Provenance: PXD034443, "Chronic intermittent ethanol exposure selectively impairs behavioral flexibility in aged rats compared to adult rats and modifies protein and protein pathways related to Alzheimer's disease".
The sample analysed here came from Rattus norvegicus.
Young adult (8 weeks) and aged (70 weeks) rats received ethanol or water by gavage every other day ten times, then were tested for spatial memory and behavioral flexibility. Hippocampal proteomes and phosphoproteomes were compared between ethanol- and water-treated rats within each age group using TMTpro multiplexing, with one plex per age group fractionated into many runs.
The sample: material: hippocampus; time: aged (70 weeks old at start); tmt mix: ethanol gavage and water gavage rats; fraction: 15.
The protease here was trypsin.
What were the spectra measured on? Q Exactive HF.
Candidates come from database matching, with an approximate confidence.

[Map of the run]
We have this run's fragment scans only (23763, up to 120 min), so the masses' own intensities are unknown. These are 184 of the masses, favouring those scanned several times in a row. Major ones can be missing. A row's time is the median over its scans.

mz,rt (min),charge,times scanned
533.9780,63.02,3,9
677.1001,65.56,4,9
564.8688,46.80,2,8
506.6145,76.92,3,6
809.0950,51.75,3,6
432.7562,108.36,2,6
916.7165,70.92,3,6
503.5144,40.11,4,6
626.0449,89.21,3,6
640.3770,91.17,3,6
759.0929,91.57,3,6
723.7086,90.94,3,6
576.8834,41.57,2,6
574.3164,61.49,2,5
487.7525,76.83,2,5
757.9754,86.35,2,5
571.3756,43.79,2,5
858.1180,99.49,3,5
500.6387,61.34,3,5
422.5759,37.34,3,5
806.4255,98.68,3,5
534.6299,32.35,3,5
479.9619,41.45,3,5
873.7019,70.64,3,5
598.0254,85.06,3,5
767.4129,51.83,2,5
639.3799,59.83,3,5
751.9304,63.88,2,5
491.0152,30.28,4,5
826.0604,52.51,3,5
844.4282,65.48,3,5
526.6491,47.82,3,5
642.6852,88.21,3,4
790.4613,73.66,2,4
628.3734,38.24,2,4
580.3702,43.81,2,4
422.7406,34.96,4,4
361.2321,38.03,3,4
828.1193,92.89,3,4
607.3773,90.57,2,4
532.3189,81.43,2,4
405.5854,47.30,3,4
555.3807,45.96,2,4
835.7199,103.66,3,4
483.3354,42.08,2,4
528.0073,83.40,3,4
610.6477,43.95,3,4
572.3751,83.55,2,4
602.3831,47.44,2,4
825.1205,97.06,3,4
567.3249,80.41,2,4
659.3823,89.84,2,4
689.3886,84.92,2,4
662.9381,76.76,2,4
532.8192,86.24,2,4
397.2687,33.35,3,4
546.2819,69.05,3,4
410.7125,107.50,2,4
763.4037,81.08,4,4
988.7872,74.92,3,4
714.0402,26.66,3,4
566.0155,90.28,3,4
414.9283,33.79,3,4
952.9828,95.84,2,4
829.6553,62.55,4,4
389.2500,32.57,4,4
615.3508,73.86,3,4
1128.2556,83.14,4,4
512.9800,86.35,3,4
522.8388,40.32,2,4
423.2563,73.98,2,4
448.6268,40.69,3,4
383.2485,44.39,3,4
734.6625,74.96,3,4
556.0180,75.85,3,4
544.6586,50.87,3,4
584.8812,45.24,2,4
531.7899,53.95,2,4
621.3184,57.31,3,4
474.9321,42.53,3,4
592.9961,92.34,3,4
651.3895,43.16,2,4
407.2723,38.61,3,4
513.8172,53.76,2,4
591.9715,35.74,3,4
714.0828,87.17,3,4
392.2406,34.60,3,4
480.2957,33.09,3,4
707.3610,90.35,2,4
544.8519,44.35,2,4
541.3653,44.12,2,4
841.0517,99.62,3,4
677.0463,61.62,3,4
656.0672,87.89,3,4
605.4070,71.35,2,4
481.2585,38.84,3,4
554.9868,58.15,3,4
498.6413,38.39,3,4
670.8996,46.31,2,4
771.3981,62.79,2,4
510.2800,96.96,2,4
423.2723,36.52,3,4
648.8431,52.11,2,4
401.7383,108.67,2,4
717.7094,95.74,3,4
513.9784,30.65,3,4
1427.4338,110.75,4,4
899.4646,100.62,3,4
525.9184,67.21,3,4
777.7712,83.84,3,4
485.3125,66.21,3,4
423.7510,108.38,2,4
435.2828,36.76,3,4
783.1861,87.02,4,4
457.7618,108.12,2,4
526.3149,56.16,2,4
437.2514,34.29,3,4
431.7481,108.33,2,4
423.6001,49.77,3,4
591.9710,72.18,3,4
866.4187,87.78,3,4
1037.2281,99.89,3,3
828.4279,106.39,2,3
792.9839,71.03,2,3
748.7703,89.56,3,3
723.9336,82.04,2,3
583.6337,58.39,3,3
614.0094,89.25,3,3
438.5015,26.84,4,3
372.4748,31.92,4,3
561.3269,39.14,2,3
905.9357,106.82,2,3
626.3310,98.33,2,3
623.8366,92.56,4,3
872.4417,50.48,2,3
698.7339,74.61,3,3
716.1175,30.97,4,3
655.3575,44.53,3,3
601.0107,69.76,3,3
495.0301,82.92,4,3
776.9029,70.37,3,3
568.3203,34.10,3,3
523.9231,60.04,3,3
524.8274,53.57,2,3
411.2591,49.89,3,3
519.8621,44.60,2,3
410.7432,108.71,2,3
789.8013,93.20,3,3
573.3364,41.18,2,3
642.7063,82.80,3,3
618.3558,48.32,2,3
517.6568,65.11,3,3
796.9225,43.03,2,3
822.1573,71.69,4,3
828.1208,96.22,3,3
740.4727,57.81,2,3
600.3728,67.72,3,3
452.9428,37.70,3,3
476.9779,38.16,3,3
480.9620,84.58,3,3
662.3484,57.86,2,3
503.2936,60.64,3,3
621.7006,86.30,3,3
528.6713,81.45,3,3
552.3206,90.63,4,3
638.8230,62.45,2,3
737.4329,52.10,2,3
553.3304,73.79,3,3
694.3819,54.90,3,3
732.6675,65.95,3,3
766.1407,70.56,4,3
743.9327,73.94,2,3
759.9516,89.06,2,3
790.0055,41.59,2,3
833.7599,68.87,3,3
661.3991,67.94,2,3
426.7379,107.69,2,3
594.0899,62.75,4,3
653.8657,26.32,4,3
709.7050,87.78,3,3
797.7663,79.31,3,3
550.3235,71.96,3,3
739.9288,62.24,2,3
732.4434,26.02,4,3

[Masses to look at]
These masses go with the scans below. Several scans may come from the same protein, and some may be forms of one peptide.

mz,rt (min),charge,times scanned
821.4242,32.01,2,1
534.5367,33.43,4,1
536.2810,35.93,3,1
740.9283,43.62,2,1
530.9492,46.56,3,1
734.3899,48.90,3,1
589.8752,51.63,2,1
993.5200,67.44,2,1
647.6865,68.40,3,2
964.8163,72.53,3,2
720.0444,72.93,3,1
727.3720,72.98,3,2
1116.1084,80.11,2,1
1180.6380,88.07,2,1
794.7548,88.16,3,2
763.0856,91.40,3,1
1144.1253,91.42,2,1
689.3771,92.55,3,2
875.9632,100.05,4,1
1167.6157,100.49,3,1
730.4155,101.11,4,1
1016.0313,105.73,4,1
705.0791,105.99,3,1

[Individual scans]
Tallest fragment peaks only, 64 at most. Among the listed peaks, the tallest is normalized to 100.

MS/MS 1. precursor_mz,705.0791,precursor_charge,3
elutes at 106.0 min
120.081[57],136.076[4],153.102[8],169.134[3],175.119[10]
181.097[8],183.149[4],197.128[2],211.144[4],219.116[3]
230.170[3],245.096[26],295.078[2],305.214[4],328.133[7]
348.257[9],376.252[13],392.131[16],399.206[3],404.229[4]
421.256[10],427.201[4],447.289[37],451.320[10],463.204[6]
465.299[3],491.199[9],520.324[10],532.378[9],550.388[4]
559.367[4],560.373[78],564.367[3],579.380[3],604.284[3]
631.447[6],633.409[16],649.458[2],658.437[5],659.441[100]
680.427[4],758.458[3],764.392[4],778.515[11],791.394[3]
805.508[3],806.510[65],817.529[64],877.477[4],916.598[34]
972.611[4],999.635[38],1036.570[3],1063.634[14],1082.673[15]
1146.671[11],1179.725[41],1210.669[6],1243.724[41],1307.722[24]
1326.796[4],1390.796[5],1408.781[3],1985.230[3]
Leading candidate: (tmtpro)-AAIVFPM(ox)M(ox)VLALVFVR
Match probability: 0.99
Source protein: Sodium-driven chloride bicarbonate exchanger (Slc4a10, Q80ZA5) (or a close relative)
Ion assignments: imm. F 120.081; y1 175.119; internal-PM(ox) 245.096; internal-M(ox)M(ox) 295.078; intact tag 305.214; a1 348.257; b1 376.252; internal-PM(ox)M(ox) 392.131; y3-NH3 404.229; y3 421.256; b2 447.289; internal-PM(ox)M(ox)V 491.199; y4 520.324; a3 532.378; b3 560.373; internal-PM(ox)M(ox)VL 604.284; a4 631.447; y5 633.409; b4 659.441; a5 778.515; b5 806.510; y7 817.529; y8 916.598; y9-CH4SO 999.635; y9 1063.634; y10-CH4SO 1146.671; y10 1210.669; y11-CH4SO 1243.724; y11 1307.722; y12-CH4SO 1390.796

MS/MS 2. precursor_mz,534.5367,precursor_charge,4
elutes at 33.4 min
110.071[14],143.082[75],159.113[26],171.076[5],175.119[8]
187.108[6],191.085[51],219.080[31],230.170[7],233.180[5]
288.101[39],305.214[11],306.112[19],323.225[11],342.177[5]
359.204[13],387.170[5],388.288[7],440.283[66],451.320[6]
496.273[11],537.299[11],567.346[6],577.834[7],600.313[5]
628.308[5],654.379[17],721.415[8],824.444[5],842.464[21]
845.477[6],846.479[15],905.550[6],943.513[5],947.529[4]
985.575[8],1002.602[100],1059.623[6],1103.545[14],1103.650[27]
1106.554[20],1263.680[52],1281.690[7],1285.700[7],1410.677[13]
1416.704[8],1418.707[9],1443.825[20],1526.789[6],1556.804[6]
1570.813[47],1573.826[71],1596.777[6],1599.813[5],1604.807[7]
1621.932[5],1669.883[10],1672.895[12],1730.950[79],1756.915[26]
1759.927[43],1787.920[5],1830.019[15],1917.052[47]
Leading candidate: (tmtpro)-SMSVYC(cam)TPNK(tmtpro)PSR
Match probability: 0.99
Source protein: Sarcoplasmic/endoplasmic reticulum calcium ATPase 2 (Atp2a2, P11507)
Ion assignments: y1 175.119; intact tag 305.214; y3-NH3 342.177; y3 359.204; y5 905.550; y6-NH3 985.575; y6 1002.602; y7 1103.650; y8 1263.680

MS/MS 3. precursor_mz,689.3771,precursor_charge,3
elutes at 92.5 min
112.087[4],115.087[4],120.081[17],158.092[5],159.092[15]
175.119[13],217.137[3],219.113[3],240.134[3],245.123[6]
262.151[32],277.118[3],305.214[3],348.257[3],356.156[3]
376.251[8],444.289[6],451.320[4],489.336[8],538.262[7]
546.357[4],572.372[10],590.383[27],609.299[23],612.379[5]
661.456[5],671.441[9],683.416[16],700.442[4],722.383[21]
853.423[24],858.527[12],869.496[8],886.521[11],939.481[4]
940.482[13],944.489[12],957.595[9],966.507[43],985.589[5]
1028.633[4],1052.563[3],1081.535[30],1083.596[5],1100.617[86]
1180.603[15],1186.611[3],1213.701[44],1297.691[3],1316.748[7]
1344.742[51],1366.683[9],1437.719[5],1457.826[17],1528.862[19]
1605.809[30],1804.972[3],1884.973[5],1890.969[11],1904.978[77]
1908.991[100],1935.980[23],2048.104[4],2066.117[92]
Leading candidate: (tmtpro)-RPAAWVDLMIAFESR
Match probability: 0.99
Source protein: Heat shock 70 kDa protein 12A (Hspa12a, A0A8I6A691)
Ion assignments: imm. R-NH3 112.087; imm. F 120.081; y1-NH3 158.092; imm. W 159.092; y1 175.119; internal-AF 219.113; internal-PAA 240.134; y2-NH3 245.123; y2 262.151; internal-FE 277.118; intact tag 305.214; y4 538.262; y5 609.299; b3-NH3 612.379; b4-NH3 683.416; b4 700.442; y6 722.383; y7 853.423; a5 858.527; b5-NH3 869.496; b5 886.521; a6 957.595; y8 966.507; b6 985.589; y9 1081.535; b7-NH3 1083.596; b7 1100.617; y10 1180.603; b8 1213.701; a9 1316.748; b9 1344.742; y11 1366.683; y12 1437.719; b10 1457.826; b11 1528.862; y14 1605.809; b13 1804.972; precursor 2066.117

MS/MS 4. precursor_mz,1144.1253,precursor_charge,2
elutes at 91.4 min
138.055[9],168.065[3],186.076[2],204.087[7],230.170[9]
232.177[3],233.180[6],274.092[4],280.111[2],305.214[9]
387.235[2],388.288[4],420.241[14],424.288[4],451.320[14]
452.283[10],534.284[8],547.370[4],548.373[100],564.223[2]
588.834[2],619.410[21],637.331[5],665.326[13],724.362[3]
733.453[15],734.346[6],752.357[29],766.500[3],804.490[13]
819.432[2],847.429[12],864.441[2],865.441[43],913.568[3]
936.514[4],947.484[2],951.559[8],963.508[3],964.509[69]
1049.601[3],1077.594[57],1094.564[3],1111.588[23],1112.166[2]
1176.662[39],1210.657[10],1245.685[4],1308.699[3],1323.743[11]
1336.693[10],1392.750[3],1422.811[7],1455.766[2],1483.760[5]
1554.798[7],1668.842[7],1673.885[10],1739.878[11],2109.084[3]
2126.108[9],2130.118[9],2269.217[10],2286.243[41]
Leading candidate: (tmtpro)-DNMSIVLVC(cam)FANAPK(tmtpro)
Match probability: 0.99
Source protein: Protein phosphatase 1B (Ppm1b, P35815)
Ion assignments: intact tag 305.214; b1 420.241; y1 451.320; b2 534.284; y2 548.373; y3 619.410; a3 637.331; b3 665.326; a4 724.362; y4 733.453; b4-H2O 734.346; b4 752.357; y5 804.490; b5-H2O 847.429; b5 865.441; a6 936.514; b6-NH3 947.484; y6 951.559; b6 964.509; a7 1049.601; b7 1077.594; y7-NH3 1094.564; y7 1111.588; b8 1176.662; y8 1210.657; a9 1308.699; y9 1323.743; b9 1336.693; y10 1422.811; a10 1455.766; b10 1483.760; b11 1554.798; b12 1668.842; b13 1739.878

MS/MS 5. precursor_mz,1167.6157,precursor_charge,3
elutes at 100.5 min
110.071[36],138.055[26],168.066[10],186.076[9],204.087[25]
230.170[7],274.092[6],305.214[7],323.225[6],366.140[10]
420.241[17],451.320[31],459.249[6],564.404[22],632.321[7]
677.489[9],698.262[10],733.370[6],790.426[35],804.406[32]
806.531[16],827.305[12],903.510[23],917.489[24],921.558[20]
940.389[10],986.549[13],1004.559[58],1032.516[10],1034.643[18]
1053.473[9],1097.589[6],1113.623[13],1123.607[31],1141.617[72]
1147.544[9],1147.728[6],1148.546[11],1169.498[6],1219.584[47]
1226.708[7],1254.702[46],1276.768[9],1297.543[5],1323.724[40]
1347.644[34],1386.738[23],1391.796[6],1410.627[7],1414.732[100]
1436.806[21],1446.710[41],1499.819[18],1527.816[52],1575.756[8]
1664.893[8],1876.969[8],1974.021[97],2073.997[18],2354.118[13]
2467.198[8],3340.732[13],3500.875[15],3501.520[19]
Leading candidate: (tmtpro)-EAGLDITHIC(cam)LPPDSGEDEIIDEILK(tmtpro)
Match probability: 0.99
Source protein: Monofunctional C1-tetrahydrofolate synthase, mitochondrial (Mthfd1l, B2GUZ3)
Ion assignments: imm. H 110.071; intact tag 305.214; y1 451.320; y2 564.404; y3 677.489; b5 790.426; y4 806.531; b6 903.510; y5 921.558; b7-H2O 986.549; b7 1004.559; y6 1034.643; a8 1113.623; b8-H2O 1123.607; b8 1141.617; y7 1147.728; a9 1226.708; b9 1254.702; y8 1276.768; a10 1386.738; y9 1391.796; b10 1414.732; a11 1499.819; b11 1527.816; y12 1664.893; y14 1876.969; y15 1974.021; b19 2354.118; b20 2467.198

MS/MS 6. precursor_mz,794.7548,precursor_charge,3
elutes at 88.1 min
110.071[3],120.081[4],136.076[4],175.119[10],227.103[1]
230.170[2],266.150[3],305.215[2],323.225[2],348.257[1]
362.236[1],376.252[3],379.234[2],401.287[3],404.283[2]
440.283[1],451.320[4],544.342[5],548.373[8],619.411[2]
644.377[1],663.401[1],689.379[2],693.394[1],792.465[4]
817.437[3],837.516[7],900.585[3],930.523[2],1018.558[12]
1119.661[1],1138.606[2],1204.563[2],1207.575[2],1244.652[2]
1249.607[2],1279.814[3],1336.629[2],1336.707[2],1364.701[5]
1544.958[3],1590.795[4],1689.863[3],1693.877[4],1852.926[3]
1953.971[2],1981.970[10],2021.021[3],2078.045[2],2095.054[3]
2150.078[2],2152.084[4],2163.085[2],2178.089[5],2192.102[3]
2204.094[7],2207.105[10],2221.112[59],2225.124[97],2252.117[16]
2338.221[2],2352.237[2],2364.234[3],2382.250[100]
Leading candidate: no peptide assigned

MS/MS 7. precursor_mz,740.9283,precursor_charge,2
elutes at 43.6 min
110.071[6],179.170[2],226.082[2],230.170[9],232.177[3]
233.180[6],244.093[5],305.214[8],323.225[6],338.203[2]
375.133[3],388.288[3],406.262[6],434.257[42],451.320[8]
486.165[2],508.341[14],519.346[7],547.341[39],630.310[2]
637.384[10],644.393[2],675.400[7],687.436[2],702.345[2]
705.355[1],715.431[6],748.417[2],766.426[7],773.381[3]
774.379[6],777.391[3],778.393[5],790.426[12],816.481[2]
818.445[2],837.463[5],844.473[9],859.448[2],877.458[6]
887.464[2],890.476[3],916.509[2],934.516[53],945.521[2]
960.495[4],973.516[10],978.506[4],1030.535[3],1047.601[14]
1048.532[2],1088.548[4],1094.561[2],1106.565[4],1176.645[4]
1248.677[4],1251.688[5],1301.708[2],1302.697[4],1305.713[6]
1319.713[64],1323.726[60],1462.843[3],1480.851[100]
Leading candidate: (tmtpro)-ELPAEEGK(tmtpro)
Match probability: 0.99
Source protein: Sarcoplasmic/endoplasmic reticulum calcium ATPase 2 (Atp2a2, P11507) (or a close relative)
Ion assignments: intact tag 305.214; a1 406.262; b1 434.257; y1 451.320; y2 508.341; a2 519.346; b2 547.341; y3 637.384; b3 644.393; a4 687.436; b4 715.431; y4-H2O 748.417; y4 766.426; a5 816.481; y5 837.463; b5 844.473; y6-H2O 916.509; y6 934.516; a6 945.521; b6 973.516; b7 1030.535; y7 1047.601; precursor 1480.851

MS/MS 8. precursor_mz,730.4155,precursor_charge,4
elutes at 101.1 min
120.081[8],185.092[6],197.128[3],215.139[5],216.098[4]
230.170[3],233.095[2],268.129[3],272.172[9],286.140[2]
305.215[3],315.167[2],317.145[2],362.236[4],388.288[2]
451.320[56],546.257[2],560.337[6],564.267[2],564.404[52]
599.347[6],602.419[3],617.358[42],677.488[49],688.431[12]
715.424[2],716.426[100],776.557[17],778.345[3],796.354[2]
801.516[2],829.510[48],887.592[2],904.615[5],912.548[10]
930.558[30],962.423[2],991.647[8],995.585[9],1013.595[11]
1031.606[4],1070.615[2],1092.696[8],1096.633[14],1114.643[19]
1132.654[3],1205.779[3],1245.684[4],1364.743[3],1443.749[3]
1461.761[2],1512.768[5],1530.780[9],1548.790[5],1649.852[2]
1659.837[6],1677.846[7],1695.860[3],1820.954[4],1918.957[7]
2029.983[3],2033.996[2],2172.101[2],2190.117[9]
Leading candidate: (tmtpro)-GPTGVITTTMTDSFLTSQVLLK(tmtpro)
Match probability: 0.99
Source protein: NADPH:adrenodoxin oxidoreductase, mitochondrial (Fdxr, P56522)
Ion assignments: imm. F 120.081; internal-IT-H2O 197.128; internal-IT 215.139; internal-SQ 216.098; internal-TM 233.095; intact tag 305.215; internal-SQV 315.167; internal-TSQ 317.145; b1 362.236; y1 451.320; b3 560.337; y2 564.404; b4-H2O 599.347; b4 617.358; y3 677.488; a5 688.431; b5 716.426; y4 776.557; a6 801.516; b6 829.510; y5-NH3 887.592; y5 904.615; b7-H2O 912.548; b7 930.558; y6 991.647; b8-H2O 1013.595; b8 1031.606; y7 1092.696; b9-H2O 1114.643; b9 1132.654; y8 1205.779; b10-H2O 1245.684; b11 1364.743; b12-H2O 1461.761; b13-H2O 1548.790; b14-H2O 1695.860

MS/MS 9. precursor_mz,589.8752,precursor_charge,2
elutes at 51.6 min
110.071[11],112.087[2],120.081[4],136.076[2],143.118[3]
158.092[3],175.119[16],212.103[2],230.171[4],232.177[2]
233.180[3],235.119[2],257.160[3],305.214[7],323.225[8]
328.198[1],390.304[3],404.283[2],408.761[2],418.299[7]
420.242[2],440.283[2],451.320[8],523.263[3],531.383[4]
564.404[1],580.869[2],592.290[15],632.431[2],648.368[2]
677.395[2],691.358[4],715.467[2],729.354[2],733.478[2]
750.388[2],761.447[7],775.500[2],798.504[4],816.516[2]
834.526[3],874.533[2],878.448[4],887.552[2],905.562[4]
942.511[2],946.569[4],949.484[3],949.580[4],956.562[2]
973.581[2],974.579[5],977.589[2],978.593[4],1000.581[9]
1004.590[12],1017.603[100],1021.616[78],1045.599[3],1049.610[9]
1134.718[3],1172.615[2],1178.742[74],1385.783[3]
Leading candidate: (tmtpro)-ILTTTAVR
Match probability: 0.90
Source protein: Vesicular glutamate transporter 3 (Slc17a8, Q7TSF2)
Ion assignments: imm. R-NH3 112.087; y1-NH3 158.092; y1 175.119; y2-NH3 257.160; intact tag 305.214; y3-NH3 328.198; a1 390.304; b1 418.299; b2 531.383; precursor-H2O++ 580.869; b3 632.431; y6 648.368; b4-H2O 715.467; b4 733.478; y7 761.447; b5-H2O 816.516; b5 834.526; b6-H2O 887.552; b6 905.562; precursor 1178.742

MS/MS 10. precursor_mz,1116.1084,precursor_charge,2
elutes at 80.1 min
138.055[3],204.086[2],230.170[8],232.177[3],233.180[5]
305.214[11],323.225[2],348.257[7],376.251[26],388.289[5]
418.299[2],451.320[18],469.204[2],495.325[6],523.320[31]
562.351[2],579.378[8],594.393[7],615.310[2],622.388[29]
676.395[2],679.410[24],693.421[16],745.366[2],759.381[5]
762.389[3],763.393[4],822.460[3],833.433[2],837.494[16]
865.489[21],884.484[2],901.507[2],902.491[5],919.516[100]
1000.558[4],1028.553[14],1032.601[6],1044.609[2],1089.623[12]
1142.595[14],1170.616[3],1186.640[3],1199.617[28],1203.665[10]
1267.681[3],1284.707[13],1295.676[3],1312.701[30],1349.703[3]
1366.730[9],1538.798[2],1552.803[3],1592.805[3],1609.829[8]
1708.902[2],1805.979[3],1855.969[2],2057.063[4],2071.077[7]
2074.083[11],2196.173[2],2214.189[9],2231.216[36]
Leading candidate: (tmtpro)-AFVGWYNGLPENQK(tmtpro)
Match probability: 0.99
Source protein: NADPH:adrenodoxin oxidoreductase, mitochondrial (Fdxr, P56522)
Ion assignments: intact tag 305.214; a1 348.257; b1 376.251; y1 451.320; internal-PENQ 469.204; a2 495.325; b2 523.320; y2-NH3 562.351; y2 579.378; a3 594.393; b3 622.388; y3-NH3 676.395; b4 679.410; y3 693.421; y4 822.460; a5 837.494; b5 865.489; y5-H2O 901.507; y5-NH3 902.491; y5 919.516; a6 1000.558; b6 1028.553; y6 1032.601; y7 1089.623; b7 1142.595; y8-NH3 1186.640; b8 1199.617; y8 1203.665; a9 1284.707; b9-NH3 1295.676; b9 1312.701; y9-NH3 1349.703; y9 1366.730; b11 1538.798; y10 1552.803; y11-NH3 1592.805; y11 1609.829; y12 1708.902; y13 1855.969; precursor 2231.216

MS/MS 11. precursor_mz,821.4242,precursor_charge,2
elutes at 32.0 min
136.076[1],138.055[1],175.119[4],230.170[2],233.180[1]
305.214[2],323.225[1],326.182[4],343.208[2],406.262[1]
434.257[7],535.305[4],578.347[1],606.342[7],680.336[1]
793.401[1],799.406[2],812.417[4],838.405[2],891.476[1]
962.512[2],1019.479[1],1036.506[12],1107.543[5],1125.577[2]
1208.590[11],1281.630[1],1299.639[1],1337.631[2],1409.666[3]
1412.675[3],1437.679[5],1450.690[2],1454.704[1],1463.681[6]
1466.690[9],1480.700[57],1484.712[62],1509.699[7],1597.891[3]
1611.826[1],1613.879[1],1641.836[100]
Leading candidate: (tmtpro)-ETAPTSAYSSPAR
Match probability: 0.99
Source protein: Heat shock 70 kDa protein 12A (Hspa12a, A0A8I6A691)
Ion assignments: imm. Y 136.076; y1 175.119; intact tag 305.214; y3-NH3 326.182; y3 343.208; a1 406.262; b1 434.257; b2 535.305; a3 578.347; b3 606.342; y6 680.336; precursor-H2O++ 812.417; y8 838.405; b6 891.476; b7 962.512; y10-NH3 1019.479; y10 1036.506; y11 1107.543; b8 1125.577; y12 1208.590; b10-H2O 1281.630; b10 1299.639; precursor 1641.836

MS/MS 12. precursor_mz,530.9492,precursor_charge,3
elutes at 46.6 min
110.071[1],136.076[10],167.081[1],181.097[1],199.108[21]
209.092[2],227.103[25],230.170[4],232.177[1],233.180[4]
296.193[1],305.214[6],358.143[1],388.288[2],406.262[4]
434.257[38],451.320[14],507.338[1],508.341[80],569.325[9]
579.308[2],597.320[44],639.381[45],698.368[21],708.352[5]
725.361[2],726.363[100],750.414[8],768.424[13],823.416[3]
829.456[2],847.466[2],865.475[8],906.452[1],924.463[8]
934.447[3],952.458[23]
Leading candidate: (tmtpro)-EYEPEMGK(tmtpro)
Match probability: 0.99
Source protein: Sarcoplasmic/endoplasmic reticulum calcium ATPase 2 (Atp2a2, P11507) (or a close relative)
Ion assignments: imm. Y 136.076; internal-EP-CO 199.108; internal-EP-H2O 209.092; internal-EP 227.103; intact tag 305.214; internal-PEM 358.143; a1 406.262; b1 434.257; y1 451.320; y2 508.341; a2 569.325; b2-H2O 579.308; b2 597.320; y3 639.381; a3 698.368; b3-H2O 708.352; b3 726.363; y4-H2O 750.414; y4 768.424; b4 823.416; y5-H2O 847.466; y5 865.475; a5 924.463; b5-H2O 934.447; b5 952.458

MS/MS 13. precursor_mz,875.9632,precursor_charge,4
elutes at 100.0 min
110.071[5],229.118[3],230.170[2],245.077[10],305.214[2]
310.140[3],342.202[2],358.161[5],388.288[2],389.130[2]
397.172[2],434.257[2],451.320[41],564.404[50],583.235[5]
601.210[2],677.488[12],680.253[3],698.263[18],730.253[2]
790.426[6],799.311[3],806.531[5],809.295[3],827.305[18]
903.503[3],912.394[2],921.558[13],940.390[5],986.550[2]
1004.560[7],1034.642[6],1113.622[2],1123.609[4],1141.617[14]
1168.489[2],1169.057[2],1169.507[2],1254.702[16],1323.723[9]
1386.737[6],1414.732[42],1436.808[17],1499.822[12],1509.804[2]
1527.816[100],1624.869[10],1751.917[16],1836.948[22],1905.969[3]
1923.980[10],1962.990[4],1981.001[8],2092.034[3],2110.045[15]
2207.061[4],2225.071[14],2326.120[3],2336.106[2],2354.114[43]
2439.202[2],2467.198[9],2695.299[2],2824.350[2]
The same neutral mass as scan 5, in a different charge state and at about the same time. The peaks in common include scan 5's b19, b20, y1, y2, y3, y4, y5 and y6.
Leading candidate: (tmtpro)-EAGLDITHIC(cam)LPPDSGEDEIIDEILK(tmtpro)
Match probability: 0.99
Source protein: Monofunctional C1-tetrahydrofolate synthase, mitochondrial (Mthfd1l, B2GUZ3)
Ion assignments: imm. H 110.071; internal-LD 229.118; internal-ED 245.077; intact tag 305.214; internal-PPD 310.140; internal-LDI 342.202; internal-DEI 358.161; internal-DSGE 389.130; internal-PPDS 397.172; b1 434.257; y1 451.320; y2 564.404; internal-PPDSGE 583.235; internal-PDSGED 601.210; y3 677.488; b5 790.426; y4 806.531; b6 903.503; y5 921.558; b7-H2O 986.550; b7 1004.560; y6 1034.642; a8 1113.622; b8-H2O 1123.609; b8 1141.617; b9 1254.702; a10 1386.737; b10 1414.732; a11 1499.822; b11-H2O 1509.804; b11 1527.816; b12 1624.869; b14 1836.948; b15-H2O 1905.969; b15 1923.980; b16-H2O 1962.990; b16 1981.001; b17-H2O 2092.034; b17 2110.045; b18-H2O 2207.061; b18 2225.071; a19 2326.120; b19-H2O 2336.106; b19 2354.114; a20 2439.202; b20 2467.198; b22 2695.299; b23 2824.350

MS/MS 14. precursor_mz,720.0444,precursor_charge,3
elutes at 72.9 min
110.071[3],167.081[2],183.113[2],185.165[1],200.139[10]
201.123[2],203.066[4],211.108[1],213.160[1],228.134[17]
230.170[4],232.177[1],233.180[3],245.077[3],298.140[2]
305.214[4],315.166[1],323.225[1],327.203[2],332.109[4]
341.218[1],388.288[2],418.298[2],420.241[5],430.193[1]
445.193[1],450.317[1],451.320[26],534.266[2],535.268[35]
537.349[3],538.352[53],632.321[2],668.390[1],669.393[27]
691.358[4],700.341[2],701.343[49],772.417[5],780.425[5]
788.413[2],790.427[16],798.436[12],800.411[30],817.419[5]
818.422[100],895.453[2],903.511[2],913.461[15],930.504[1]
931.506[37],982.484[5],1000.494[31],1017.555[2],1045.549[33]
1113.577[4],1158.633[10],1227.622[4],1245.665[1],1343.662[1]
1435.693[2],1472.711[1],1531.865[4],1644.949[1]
Leading candidate: (tmtpro)-DDPSVINISDEMSK(tmtpro)
Match probability: 0.99
Source protein: Sodium-driven chloride bicarbonate exchanger (Slc4a10, Q80ZA5)
Ion assignments: internal-IS-H2O 183.113; internal-VI-CO 185.165; internal-IN-CO 200.139; internal-IS 201.123; internal-SD 203.066; internal-VI 213.160; internal-IN 228.134; internal-DE 245.077; intact tag 305.214; internal-NIS 315.166; internal-VIN 327.203; internal-SDE 332.109; internal-INI 341.218; b1 420.241; internal-NISD 430.193; internal-ISDE 445.193; y1 451.320; b2 535.268; y2 538.352; b3 632.321; y3 669.393; b4-H2O 701.343; y4-H2O 780.425; a5 790.427; y4 798.436; b5-H2O 800.411; b5 818.422; y5-H2O 895.453; a6 903.511; y5 913.461; b6 931.506; y6-H2O 982.484; y6 1000.494; a7 1017.555; b7 1045.549; y7 1113.577; b8 1158.633; y8 1227.622; b9 1245.665; b10-NH3 1343.662; b11-NH3 1472.711

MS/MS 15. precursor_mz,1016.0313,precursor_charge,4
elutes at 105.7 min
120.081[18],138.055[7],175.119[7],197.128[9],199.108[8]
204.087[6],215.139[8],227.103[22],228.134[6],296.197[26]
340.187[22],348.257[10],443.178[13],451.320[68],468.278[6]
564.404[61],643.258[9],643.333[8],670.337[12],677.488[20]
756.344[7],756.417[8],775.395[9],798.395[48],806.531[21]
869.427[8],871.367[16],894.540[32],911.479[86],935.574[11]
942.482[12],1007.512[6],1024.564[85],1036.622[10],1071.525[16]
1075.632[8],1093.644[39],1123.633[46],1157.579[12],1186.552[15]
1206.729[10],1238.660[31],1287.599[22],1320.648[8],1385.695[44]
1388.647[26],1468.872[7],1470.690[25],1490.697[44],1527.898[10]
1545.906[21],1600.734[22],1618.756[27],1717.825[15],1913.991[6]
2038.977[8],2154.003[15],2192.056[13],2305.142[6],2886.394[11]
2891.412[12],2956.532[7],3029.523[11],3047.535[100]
Leading candidate: (tmtpro)-YSDQLIVDM(ox)PTEDAELDLFPELIGTEEIIK(tmtpro)
Match probability: 0.99
Source protein: Receptor-type tyrosine-protein phosphatase zeta (Ptprz1, Q62656)
Ion assignments: imm. F 120.081; internal-PT 199.108; internal-PE 227.103; internal-PEL 340.187; internal-PTED 443.178; y1 451.320; b1 468.278; y2 564.404; internal-PTEDAE 643.258; b3 670.337; y3 677.488; b4 798.395; y4 806.531; b5 911.479; y5 935.574; b6 1024.564; y6 1036.622; y7-H2O 1075.632; y7 1093.644; b7 1123.633; y8 1206.729; b8 1238.660; b9 1385.695; y11-H2O 1527.898; y11 1545.906; b17-CH4SO 2192.056; b18-CH4SO 2305.142

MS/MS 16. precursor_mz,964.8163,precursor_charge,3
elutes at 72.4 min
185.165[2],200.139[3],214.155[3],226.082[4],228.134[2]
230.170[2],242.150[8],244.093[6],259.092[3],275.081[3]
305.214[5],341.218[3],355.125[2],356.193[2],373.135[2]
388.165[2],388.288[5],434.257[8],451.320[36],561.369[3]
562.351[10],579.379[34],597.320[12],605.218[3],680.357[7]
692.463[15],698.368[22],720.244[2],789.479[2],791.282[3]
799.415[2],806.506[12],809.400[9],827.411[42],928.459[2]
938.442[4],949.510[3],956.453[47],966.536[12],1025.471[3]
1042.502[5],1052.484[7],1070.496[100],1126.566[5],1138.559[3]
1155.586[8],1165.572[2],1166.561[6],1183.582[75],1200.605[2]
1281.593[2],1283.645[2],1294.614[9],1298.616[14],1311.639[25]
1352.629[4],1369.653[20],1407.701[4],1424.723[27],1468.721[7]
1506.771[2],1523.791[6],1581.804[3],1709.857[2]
Leading candidate: (tmtpro)-EYTEENIQLVADGC(cam)C(cam)NLQK(tmtpro)
Match probability: 0.99
Source protein: Monofunctional C1-tetrahydrofolate synthase, mitochondrial (Mthfd1l, B2GUZ3)
Ion assignments: internal-NI-CO 200.139; internal-IQ-CO 214.155; internal-EN-H2O 226.082; internal-NI 228.134; internal-IQ 242.150; internal-EN 244.093; internal-EE 259.092; internal-C(cam)N 275.081; intact tag 305.214; internal-QLV 341.218; internal-EEN-H2O 355.125; internal-NIQ 356.193; internal-EEN 373.135; internal-C(cam)NL 388.165; b1 434.257; y1 451.320; y2-H2O 561.369; y2-NH3 562.351; y2 579.379; b2 597.320; b3-H2O 680.357; y3 692.463; b3 698.368; y4-NH3 789.479; a4 799.415; y4 806.506; b4-H2O 809.400; b4 827.411; a5 928.459; b5-H2O 938.442; y5-NH3 949.510; b5 956.453; y5 966.536; a6 1042.502; b6-H2O 1052.484; b6 1070.496; y6 1126.566; a7 1155.586; b7-H2O 1165.572; b7-NH3 1166.561; b7 1183.582; y8-NH3 1281.593; a8 1283.645; b8-NH3 1294.614; y8 1298.616; b8 1311.639; y9-NH3 1352.629; y9 1369.653; b9-NH3 1407.701; b9 1424.723; y10 1468.721; b10-NH3 1506.771; b10 1523.791; y11 1581.804; b12 1709.857

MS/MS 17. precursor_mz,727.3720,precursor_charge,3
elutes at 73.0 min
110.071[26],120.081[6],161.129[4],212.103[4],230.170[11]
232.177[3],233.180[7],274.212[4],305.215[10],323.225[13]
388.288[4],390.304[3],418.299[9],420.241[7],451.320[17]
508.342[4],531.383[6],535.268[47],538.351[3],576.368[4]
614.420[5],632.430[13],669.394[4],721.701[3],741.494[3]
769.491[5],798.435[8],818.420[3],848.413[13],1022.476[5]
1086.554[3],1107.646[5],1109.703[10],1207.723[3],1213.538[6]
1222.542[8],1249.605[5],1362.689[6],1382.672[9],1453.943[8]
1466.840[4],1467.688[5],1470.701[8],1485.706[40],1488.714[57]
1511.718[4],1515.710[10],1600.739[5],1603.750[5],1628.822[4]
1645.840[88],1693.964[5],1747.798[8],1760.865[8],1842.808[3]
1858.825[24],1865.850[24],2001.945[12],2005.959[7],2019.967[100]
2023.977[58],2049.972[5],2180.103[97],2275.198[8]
Against scan 14, this peptide measures about 21.98 Da heavier. The peaks in common include scan 14's b1, b2, b5, y1, y2, y3 and y4. Moved by the same mass: scan 14's y6 to 1022.476, y8 to 1249.605.
Leading candidate: (tmtpro)-DDPSVINISDEMSK(tmtpro) and a sodium ion in place of a proton (+21.982 Da), position not fixed by the fragments
Match probability: 0.90
Source protein: Sodium-driven chloride bicarbonate exchanger (Slc4a10, Q80ZA5)
Ion assignments: intact tag 305.215; b1 420.241; y1 451.320; b2 535.268; y2 538.351; y3 669.394; precursor-NH3+++ 721.701; y4 798.435; b5 818.420; y6 1022.476; y8 1249.605; y9 1362.689; b10 1382.672; b11 1511.718; y12-NH3 1628.822; y12 1645.840; y13 1760.865; precursor 2180.103

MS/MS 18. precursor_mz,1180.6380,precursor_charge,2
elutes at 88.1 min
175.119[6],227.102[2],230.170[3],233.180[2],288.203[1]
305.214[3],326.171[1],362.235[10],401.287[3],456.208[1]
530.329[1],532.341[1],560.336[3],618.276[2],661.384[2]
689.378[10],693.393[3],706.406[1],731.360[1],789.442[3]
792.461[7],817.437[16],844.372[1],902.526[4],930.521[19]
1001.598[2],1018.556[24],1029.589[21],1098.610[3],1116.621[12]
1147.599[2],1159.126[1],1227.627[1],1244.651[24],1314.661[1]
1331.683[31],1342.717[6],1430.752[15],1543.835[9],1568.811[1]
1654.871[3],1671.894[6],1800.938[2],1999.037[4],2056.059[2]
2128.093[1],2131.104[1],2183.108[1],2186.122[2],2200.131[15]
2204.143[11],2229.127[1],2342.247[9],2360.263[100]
Leading candidate: (tmtpro)-GPTEQLVSPEPEVYEILR
Match probability: 0.99
Source protein: Protein phosphatase 1B (Ppm1b, P35815)
Ion assignments: y1 175.119; internal-PE 227.102; y2 288.203; intact tag 305.214; internal-PEV 326.171; b1 362.235; y3 401.287; internal-PTEQ 456.208; y4 530.329; a3 532.341; b3 560.336; internal-PEVYE 618.276; a4 661.384; b4 689.378; y5 693.393; internal-PEVYEI 731.360; a5 789.442; y6 792.461; b5 817.437; a6 902.526; b6 930.521; a7 1001.598; y8 1018.556; b7 1029.589; b8-H2O 1098.610; b8 1116.621; y9 1147.599; y10-NH3 1227.627; y10 1244.651; y11-NH3 1314.661; y11 1331.683; b10 1342.717; y12 1430.752; y13 1543.835; b12 1568.811; y14-NH3 1654.871; y14 1671.894; y15 1800.938; y17 1999.037; b16-NH3 2056.059; precursor 2360.263

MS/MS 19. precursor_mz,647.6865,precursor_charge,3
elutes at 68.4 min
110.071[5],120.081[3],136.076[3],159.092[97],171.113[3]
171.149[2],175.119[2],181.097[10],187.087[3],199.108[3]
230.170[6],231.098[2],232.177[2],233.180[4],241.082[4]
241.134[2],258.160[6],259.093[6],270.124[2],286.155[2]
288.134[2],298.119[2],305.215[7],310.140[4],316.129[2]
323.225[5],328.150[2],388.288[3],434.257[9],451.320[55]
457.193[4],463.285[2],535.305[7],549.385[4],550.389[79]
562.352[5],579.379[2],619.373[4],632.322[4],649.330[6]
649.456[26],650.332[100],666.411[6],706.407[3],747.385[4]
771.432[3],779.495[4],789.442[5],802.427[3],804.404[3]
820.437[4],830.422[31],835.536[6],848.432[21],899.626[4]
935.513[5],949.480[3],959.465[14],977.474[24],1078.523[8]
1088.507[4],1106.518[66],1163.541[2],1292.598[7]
Leading candidate: (tmtpro)-ETDPTEEWVVK(tmtpro)
Match probability: 0.99
Source protein: Reticulon-3 (Rtn3, Q6RJR6)
Ion assignments: imm. W 159.092; internal-PT-CO 171.113; internal-PT-H2O 181.097; internal-PT 199.108; internal-TE 231.098; internal-EE-H2O 241.082; internal-WV-CO 258.160; internal-EE 259.093; internal-WV 286.155; internal-EW-CO 288.134; internal-EW-H2O 298.119; intact tag 305.215; internal-PTE-H2O 310.140; internal-EW 316.129; internal-PTE 328.150; b1 434.257; y1 451.320; internal-PTEE 457.193; b2 535.305; y2 550.389; b3-H2O 632.322; y3 649.456; b3 650.332; b4 747.385; a5 820.437; b5-H2O 830.422; y4 835.536; b5 848.432; a6 949.480; b6-H2O 959.465; b6 977.474; a7 1078.523; b7-H2O 1088.507; b7 1106.518; b8 1292.598

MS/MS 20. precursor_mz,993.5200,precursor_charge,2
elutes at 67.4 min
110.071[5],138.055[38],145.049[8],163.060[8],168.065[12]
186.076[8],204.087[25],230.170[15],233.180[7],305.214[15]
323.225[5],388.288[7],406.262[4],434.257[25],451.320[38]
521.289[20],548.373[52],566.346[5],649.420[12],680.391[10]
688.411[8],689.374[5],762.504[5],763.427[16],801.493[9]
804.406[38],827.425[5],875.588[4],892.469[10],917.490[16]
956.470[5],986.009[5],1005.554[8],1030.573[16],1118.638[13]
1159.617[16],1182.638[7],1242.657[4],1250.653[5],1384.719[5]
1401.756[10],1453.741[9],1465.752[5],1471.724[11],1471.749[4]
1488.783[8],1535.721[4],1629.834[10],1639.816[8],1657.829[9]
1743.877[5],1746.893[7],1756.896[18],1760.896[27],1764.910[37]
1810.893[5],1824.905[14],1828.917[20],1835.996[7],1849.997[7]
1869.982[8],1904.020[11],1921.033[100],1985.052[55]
Leading candidate: (tmtpro)-ESPADLLEM(ox)NDK(tmtpro)
Match probability: 0.99
Source protein: Reticulon-3 (Rtn3, Q6RJR6)
Ion assignments: intact tag 305.214; a1 406.262; b1 434.257; y1 451.320; b2 521.289; y2 566.346; y3 680.391; b4 689.374; y4-CH4SO 763.427; b5 804.406; y4 827.425; y5-CH4SO 892.469; b6 917.490; y5 956.470; y6-CH4SO 1005.554; b7 1030.573; y7-CH4SO 1118.638; b8 1159.617; y7 1182.638; b9-CH4SO 1242.657; y10-CH4SO 1401.756; y10 1465.752; b11-CH4SO 1471.724; y11-CH4SO 1488.783; b11 1535.721

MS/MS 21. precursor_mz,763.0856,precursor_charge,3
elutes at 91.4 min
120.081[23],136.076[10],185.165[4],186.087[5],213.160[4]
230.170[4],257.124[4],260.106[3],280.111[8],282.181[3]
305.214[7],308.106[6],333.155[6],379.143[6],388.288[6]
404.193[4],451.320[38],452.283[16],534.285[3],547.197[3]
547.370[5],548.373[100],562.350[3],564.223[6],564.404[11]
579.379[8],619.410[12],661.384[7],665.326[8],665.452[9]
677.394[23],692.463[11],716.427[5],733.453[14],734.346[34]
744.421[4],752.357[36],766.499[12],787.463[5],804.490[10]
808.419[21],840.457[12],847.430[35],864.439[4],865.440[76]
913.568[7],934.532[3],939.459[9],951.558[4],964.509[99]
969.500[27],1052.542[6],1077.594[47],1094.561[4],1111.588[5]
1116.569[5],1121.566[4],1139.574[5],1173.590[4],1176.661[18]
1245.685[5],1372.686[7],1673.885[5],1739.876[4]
The same neutral mass as scan 4, at another charge and at about the same time. Shared peaks include scan 4's b13, y1, y2, y3, y4, y5, y6 and y7.
Leading candidate: (tmtpro)-DNMSIVLVC(cam)FANAPK(tmtpro)
Match probability: 0.99
Source protein: Protein phosphatase 1B (Ppm1b, P35815)
Ion assignments: imm. F 120.081; internal-IV-CO 185.165; internal-AN 186.087; internal-IV 213.160; internal-ANA 257.124; internal-VC(cam) 260.106; internal-C(cam)F-CO 280.111; intact tag 305.214; internal-C(cam)F 308.106; internal-FAN 333.155; internal-C(cam)FA 379.143; internal-FANA 404.193; y1 451.320; b2 534.285; y2 548.373; y3 619.410; b3 665.326; y4-NH3 716.427; y4 733.453; b4-H2O 734.346; b4 752.357; y5-NH3 787.463; y5 804.490; b5-H2O 847.430; b5 865.440; y6-NH3 934.532; y6 951.558; b6 964.509; b7 1077.594; y7-NH3 1094.561; y7 1111.588; b8 1176.661; b13 1739.876

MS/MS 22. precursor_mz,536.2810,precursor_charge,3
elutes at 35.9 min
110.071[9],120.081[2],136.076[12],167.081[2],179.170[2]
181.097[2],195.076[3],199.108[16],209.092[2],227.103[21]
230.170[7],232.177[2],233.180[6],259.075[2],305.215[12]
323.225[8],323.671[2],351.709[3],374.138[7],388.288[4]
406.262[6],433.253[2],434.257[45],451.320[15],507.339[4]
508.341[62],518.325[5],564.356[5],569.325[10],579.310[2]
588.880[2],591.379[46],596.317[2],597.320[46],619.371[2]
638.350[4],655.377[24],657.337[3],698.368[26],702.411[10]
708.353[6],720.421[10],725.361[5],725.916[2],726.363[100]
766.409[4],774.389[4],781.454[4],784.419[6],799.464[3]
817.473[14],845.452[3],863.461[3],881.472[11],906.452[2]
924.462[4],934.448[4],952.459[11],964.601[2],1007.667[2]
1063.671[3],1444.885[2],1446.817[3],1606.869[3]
Relative to scan 12, the neutral mass is about 16.00 Da heavier. The peaks in common include that scan's b1, b2, b3, b5, y1 and y2. Shifted by that mass: scan 12's y3 to 655.377, y4 to 784.419, y5 to 881.472.
Leading candidate: (tmtpro)-EYEPEM(ox)GK(tmtpro)
Match probability: 0.99
Source protein: Sarcoplasmic/endoplasmic reticulum calcium ATPase 2 (Atp2a2, P11507) (or a close relative)
Ion assignments: imm. Y 136.076; internal-EP-CO 199.108; internal-EP-H2O 209.092; internal-EP 227.103; intact tag 305.215; internal-PEM(ox) 374.138; a1 406.262; b1 434.257; y1 451.320; y2 508.341; a2 569.325; b2-H2O 579.310; y3-CH4SO 591.379; b2 597.320; y3-NH3 638.350; y3 655.377; a3 698.368; b3-H2O 708.353; y4-CH4SO 720.421; b3 726.363; y4-H2O 766.409; y4 784.419; y5-CH4SO 817.473; y5-H2O 863.461; y5 881.472; a5 924.462; b5-H2O 934.448; b5 952.459

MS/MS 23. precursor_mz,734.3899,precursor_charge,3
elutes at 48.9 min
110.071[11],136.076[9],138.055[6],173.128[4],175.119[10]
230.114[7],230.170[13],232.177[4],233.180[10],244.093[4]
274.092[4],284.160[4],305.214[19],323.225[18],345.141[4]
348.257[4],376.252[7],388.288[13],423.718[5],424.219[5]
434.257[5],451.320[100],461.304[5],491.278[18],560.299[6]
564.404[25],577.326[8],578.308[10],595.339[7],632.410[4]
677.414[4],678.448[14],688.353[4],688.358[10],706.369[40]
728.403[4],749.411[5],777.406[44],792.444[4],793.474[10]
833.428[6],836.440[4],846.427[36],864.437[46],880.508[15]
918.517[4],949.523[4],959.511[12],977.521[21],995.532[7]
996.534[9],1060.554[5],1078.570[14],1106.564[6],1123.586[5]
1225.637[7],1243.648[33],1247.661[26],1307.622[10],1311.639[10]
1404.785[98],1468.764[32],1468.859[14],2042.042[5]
Leading candidate: (tmtpro)-ADSQASLTQDSDNIK(tmtpro)
Match probability: 0.99
Source protein: Nipped-B protein (Nipbl, A0A0G2K0J4)
Ion assignments: internal-TQ 230.114; internal-QD 244.093; intact tag 305.214; internal-TQD 345.141; a1 348.257; b1 376.252; y1 451.320; b2 491.278; b3-H2O 560.299; y2 564.404; b3 578.308; y3 678.448; b4-H2O 688.358; b4 706.369; a5 749.411; b5 777.406; y4 793.474; a6 836.440; b6-H2O 846.427; b6 864.437; y5 880.508; a7 949.523; b7-H2O 959.511; b7 977.521; y6 995.532; b8-H2O 1060.554; b8 1078.570; y7-NH3 1106.564; y7 1123.586

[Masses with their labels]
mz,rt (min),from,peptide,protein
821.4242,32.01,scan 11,(tmtpro)-ETAPTSAYSSPAR,Hspa12a
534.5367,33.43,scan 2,(tmtpro)-SMSVYC(cam)TPNK(tmtpro)PSR,Atp2a2
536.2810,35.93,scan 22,(tmtpro)-EYEPEM(ox)GK(tmtpro),Atp2a2 (or a close relative)
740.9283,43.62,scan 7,(tmtpro)-ELPAEEGK(tmtpro),Atp2a2 (or a close relative)
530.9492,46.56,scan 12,(tmtpro)-EYEPEMGK(tmtpro),Atp2a2 (or a close relative)
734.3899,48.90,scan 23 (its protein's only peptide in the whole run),(tmtpro)-ADSQASLTQDSDNIK(tmtpro),Nipbl (rests on one peptide)
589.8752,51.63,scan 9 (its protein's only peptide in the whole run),(tmtpro)-ILTTTAVR,Slc17a8 (rests on one peptide)
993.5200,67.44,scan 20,(tmtpro)-ESPADLLEM(ox)NDK(tmtpro),Rtn3
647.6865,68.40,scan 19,(tmtpro)-ETDPTEEWVVK(tmtpro),Rtn3
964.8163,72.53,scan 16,(tmtpro)-EYTEENIQLVADGC(cam)C(cam)NLQK(tmtpro),Mthfd1l
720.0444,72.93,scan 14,(tmtpro)-DDPSVINISDEMSK(tmtpro),Slc4a10
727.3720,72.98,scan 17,"(tmtpro)-DDPSVINISDEMSK(tmtpro), carrying a sodium ion in place of a proton (+21.982 Da) at an undetermined site",Slc4a10
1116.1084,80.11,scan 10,(tmtpro)-AFVGWYNGLPENQK(tmtpro),Fdxr
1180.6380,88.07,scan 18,(tmtpro)-GPTEQLVSPEPEVYEILR,Ppm1b
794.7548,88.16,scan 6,unknown,-
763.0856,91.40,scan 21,(tmtpro)-DNMSIVLVC(cam)FANAPK(tmtpro),Ppm1b
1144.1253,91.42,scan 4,(tmtpro)-DNMSIVLVC(cam)FANAPK(tmtpro),Ppm1b
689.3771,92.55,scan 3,(tmtpro)-RPAAWVDLMIAFESR,Hspa12a
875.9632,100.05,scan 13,(tmtpro)-EAGLDITHIC(cam)LPPDSGEDEIIDEILK(tmtpro),Mthfd1l
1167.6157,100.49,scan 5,(tmtpro)-EAGLDITHIC(cam)LPPDSGEDEIIDEILK(tmtpro),Mthfd1l
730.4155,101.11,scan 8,(tmtpro)-GPTGVITTTMTDSFLTSQVLLK(tmtpro),Fdxr
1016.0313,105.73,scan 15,(tmtpro)-YSDQLIVDM(ox)PTEDAELDLFPELIGTEEIIK(tmtpro),Ptprz1
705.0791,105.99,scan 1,(tmtpro)-AAIVFPM(ox)M(ox)VLALVFVR,Slc4a10 (or a close relative)

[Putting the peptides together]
- Scans 1, 14 and 17: 2 peptides of Sodium-driven chloride bicarbonate exchanger (Slc4a10, Q80ZA5). These scans cover residues 1004-1019 and 1076-1089 of its 1117 residues. 1 of the peptides could also come from a close relative.
- Scans 2, 7, 12 and 22: 3 peptides of Sarcoplasmic/endoplasmic reticulum calcium ATPase 2 (Atp2a2, P11507). These scans cover residues 40-47, 121-128 and 493-505 of its 1043 residues. 2 of the peptides could also come from a close relative.
- Scans 3 and 11: 2 peptides of Heat shock 70 kDa protein 12A (Hspa12a, A0A8I6A691). These scans cover residues 31-43 and 391-405 of its 691 residues.
- Scans 4, 18 and 21: 2 peptides of Protein phosphatase 1B (Ppm1b, P35815). These scans cover residues 214-231 and 286-300 of its 390 residues.
- Scans 5, 13 and 16: 2 peptides of Monofunctional C1-tetrahydrofolate synthase, mitochondrial (Mthfd1l, B2GUZ3). These scans cover residues 120-145 and 764-782 of its 977 residues.
- Scans 8 and 10: 2 peptides of NADPH:adrenodoxin oxidoreductase, mitochondrial (Fdxr, P56522). These scans cover residues 159-172 and 405-426 of its 494 residues.
- Scans 19 and 20: 2 peptides of Reticulon-3 (Rtn3, Q6RJR6). These scans cover residues 151-161 and 248-259 of its 940 residues.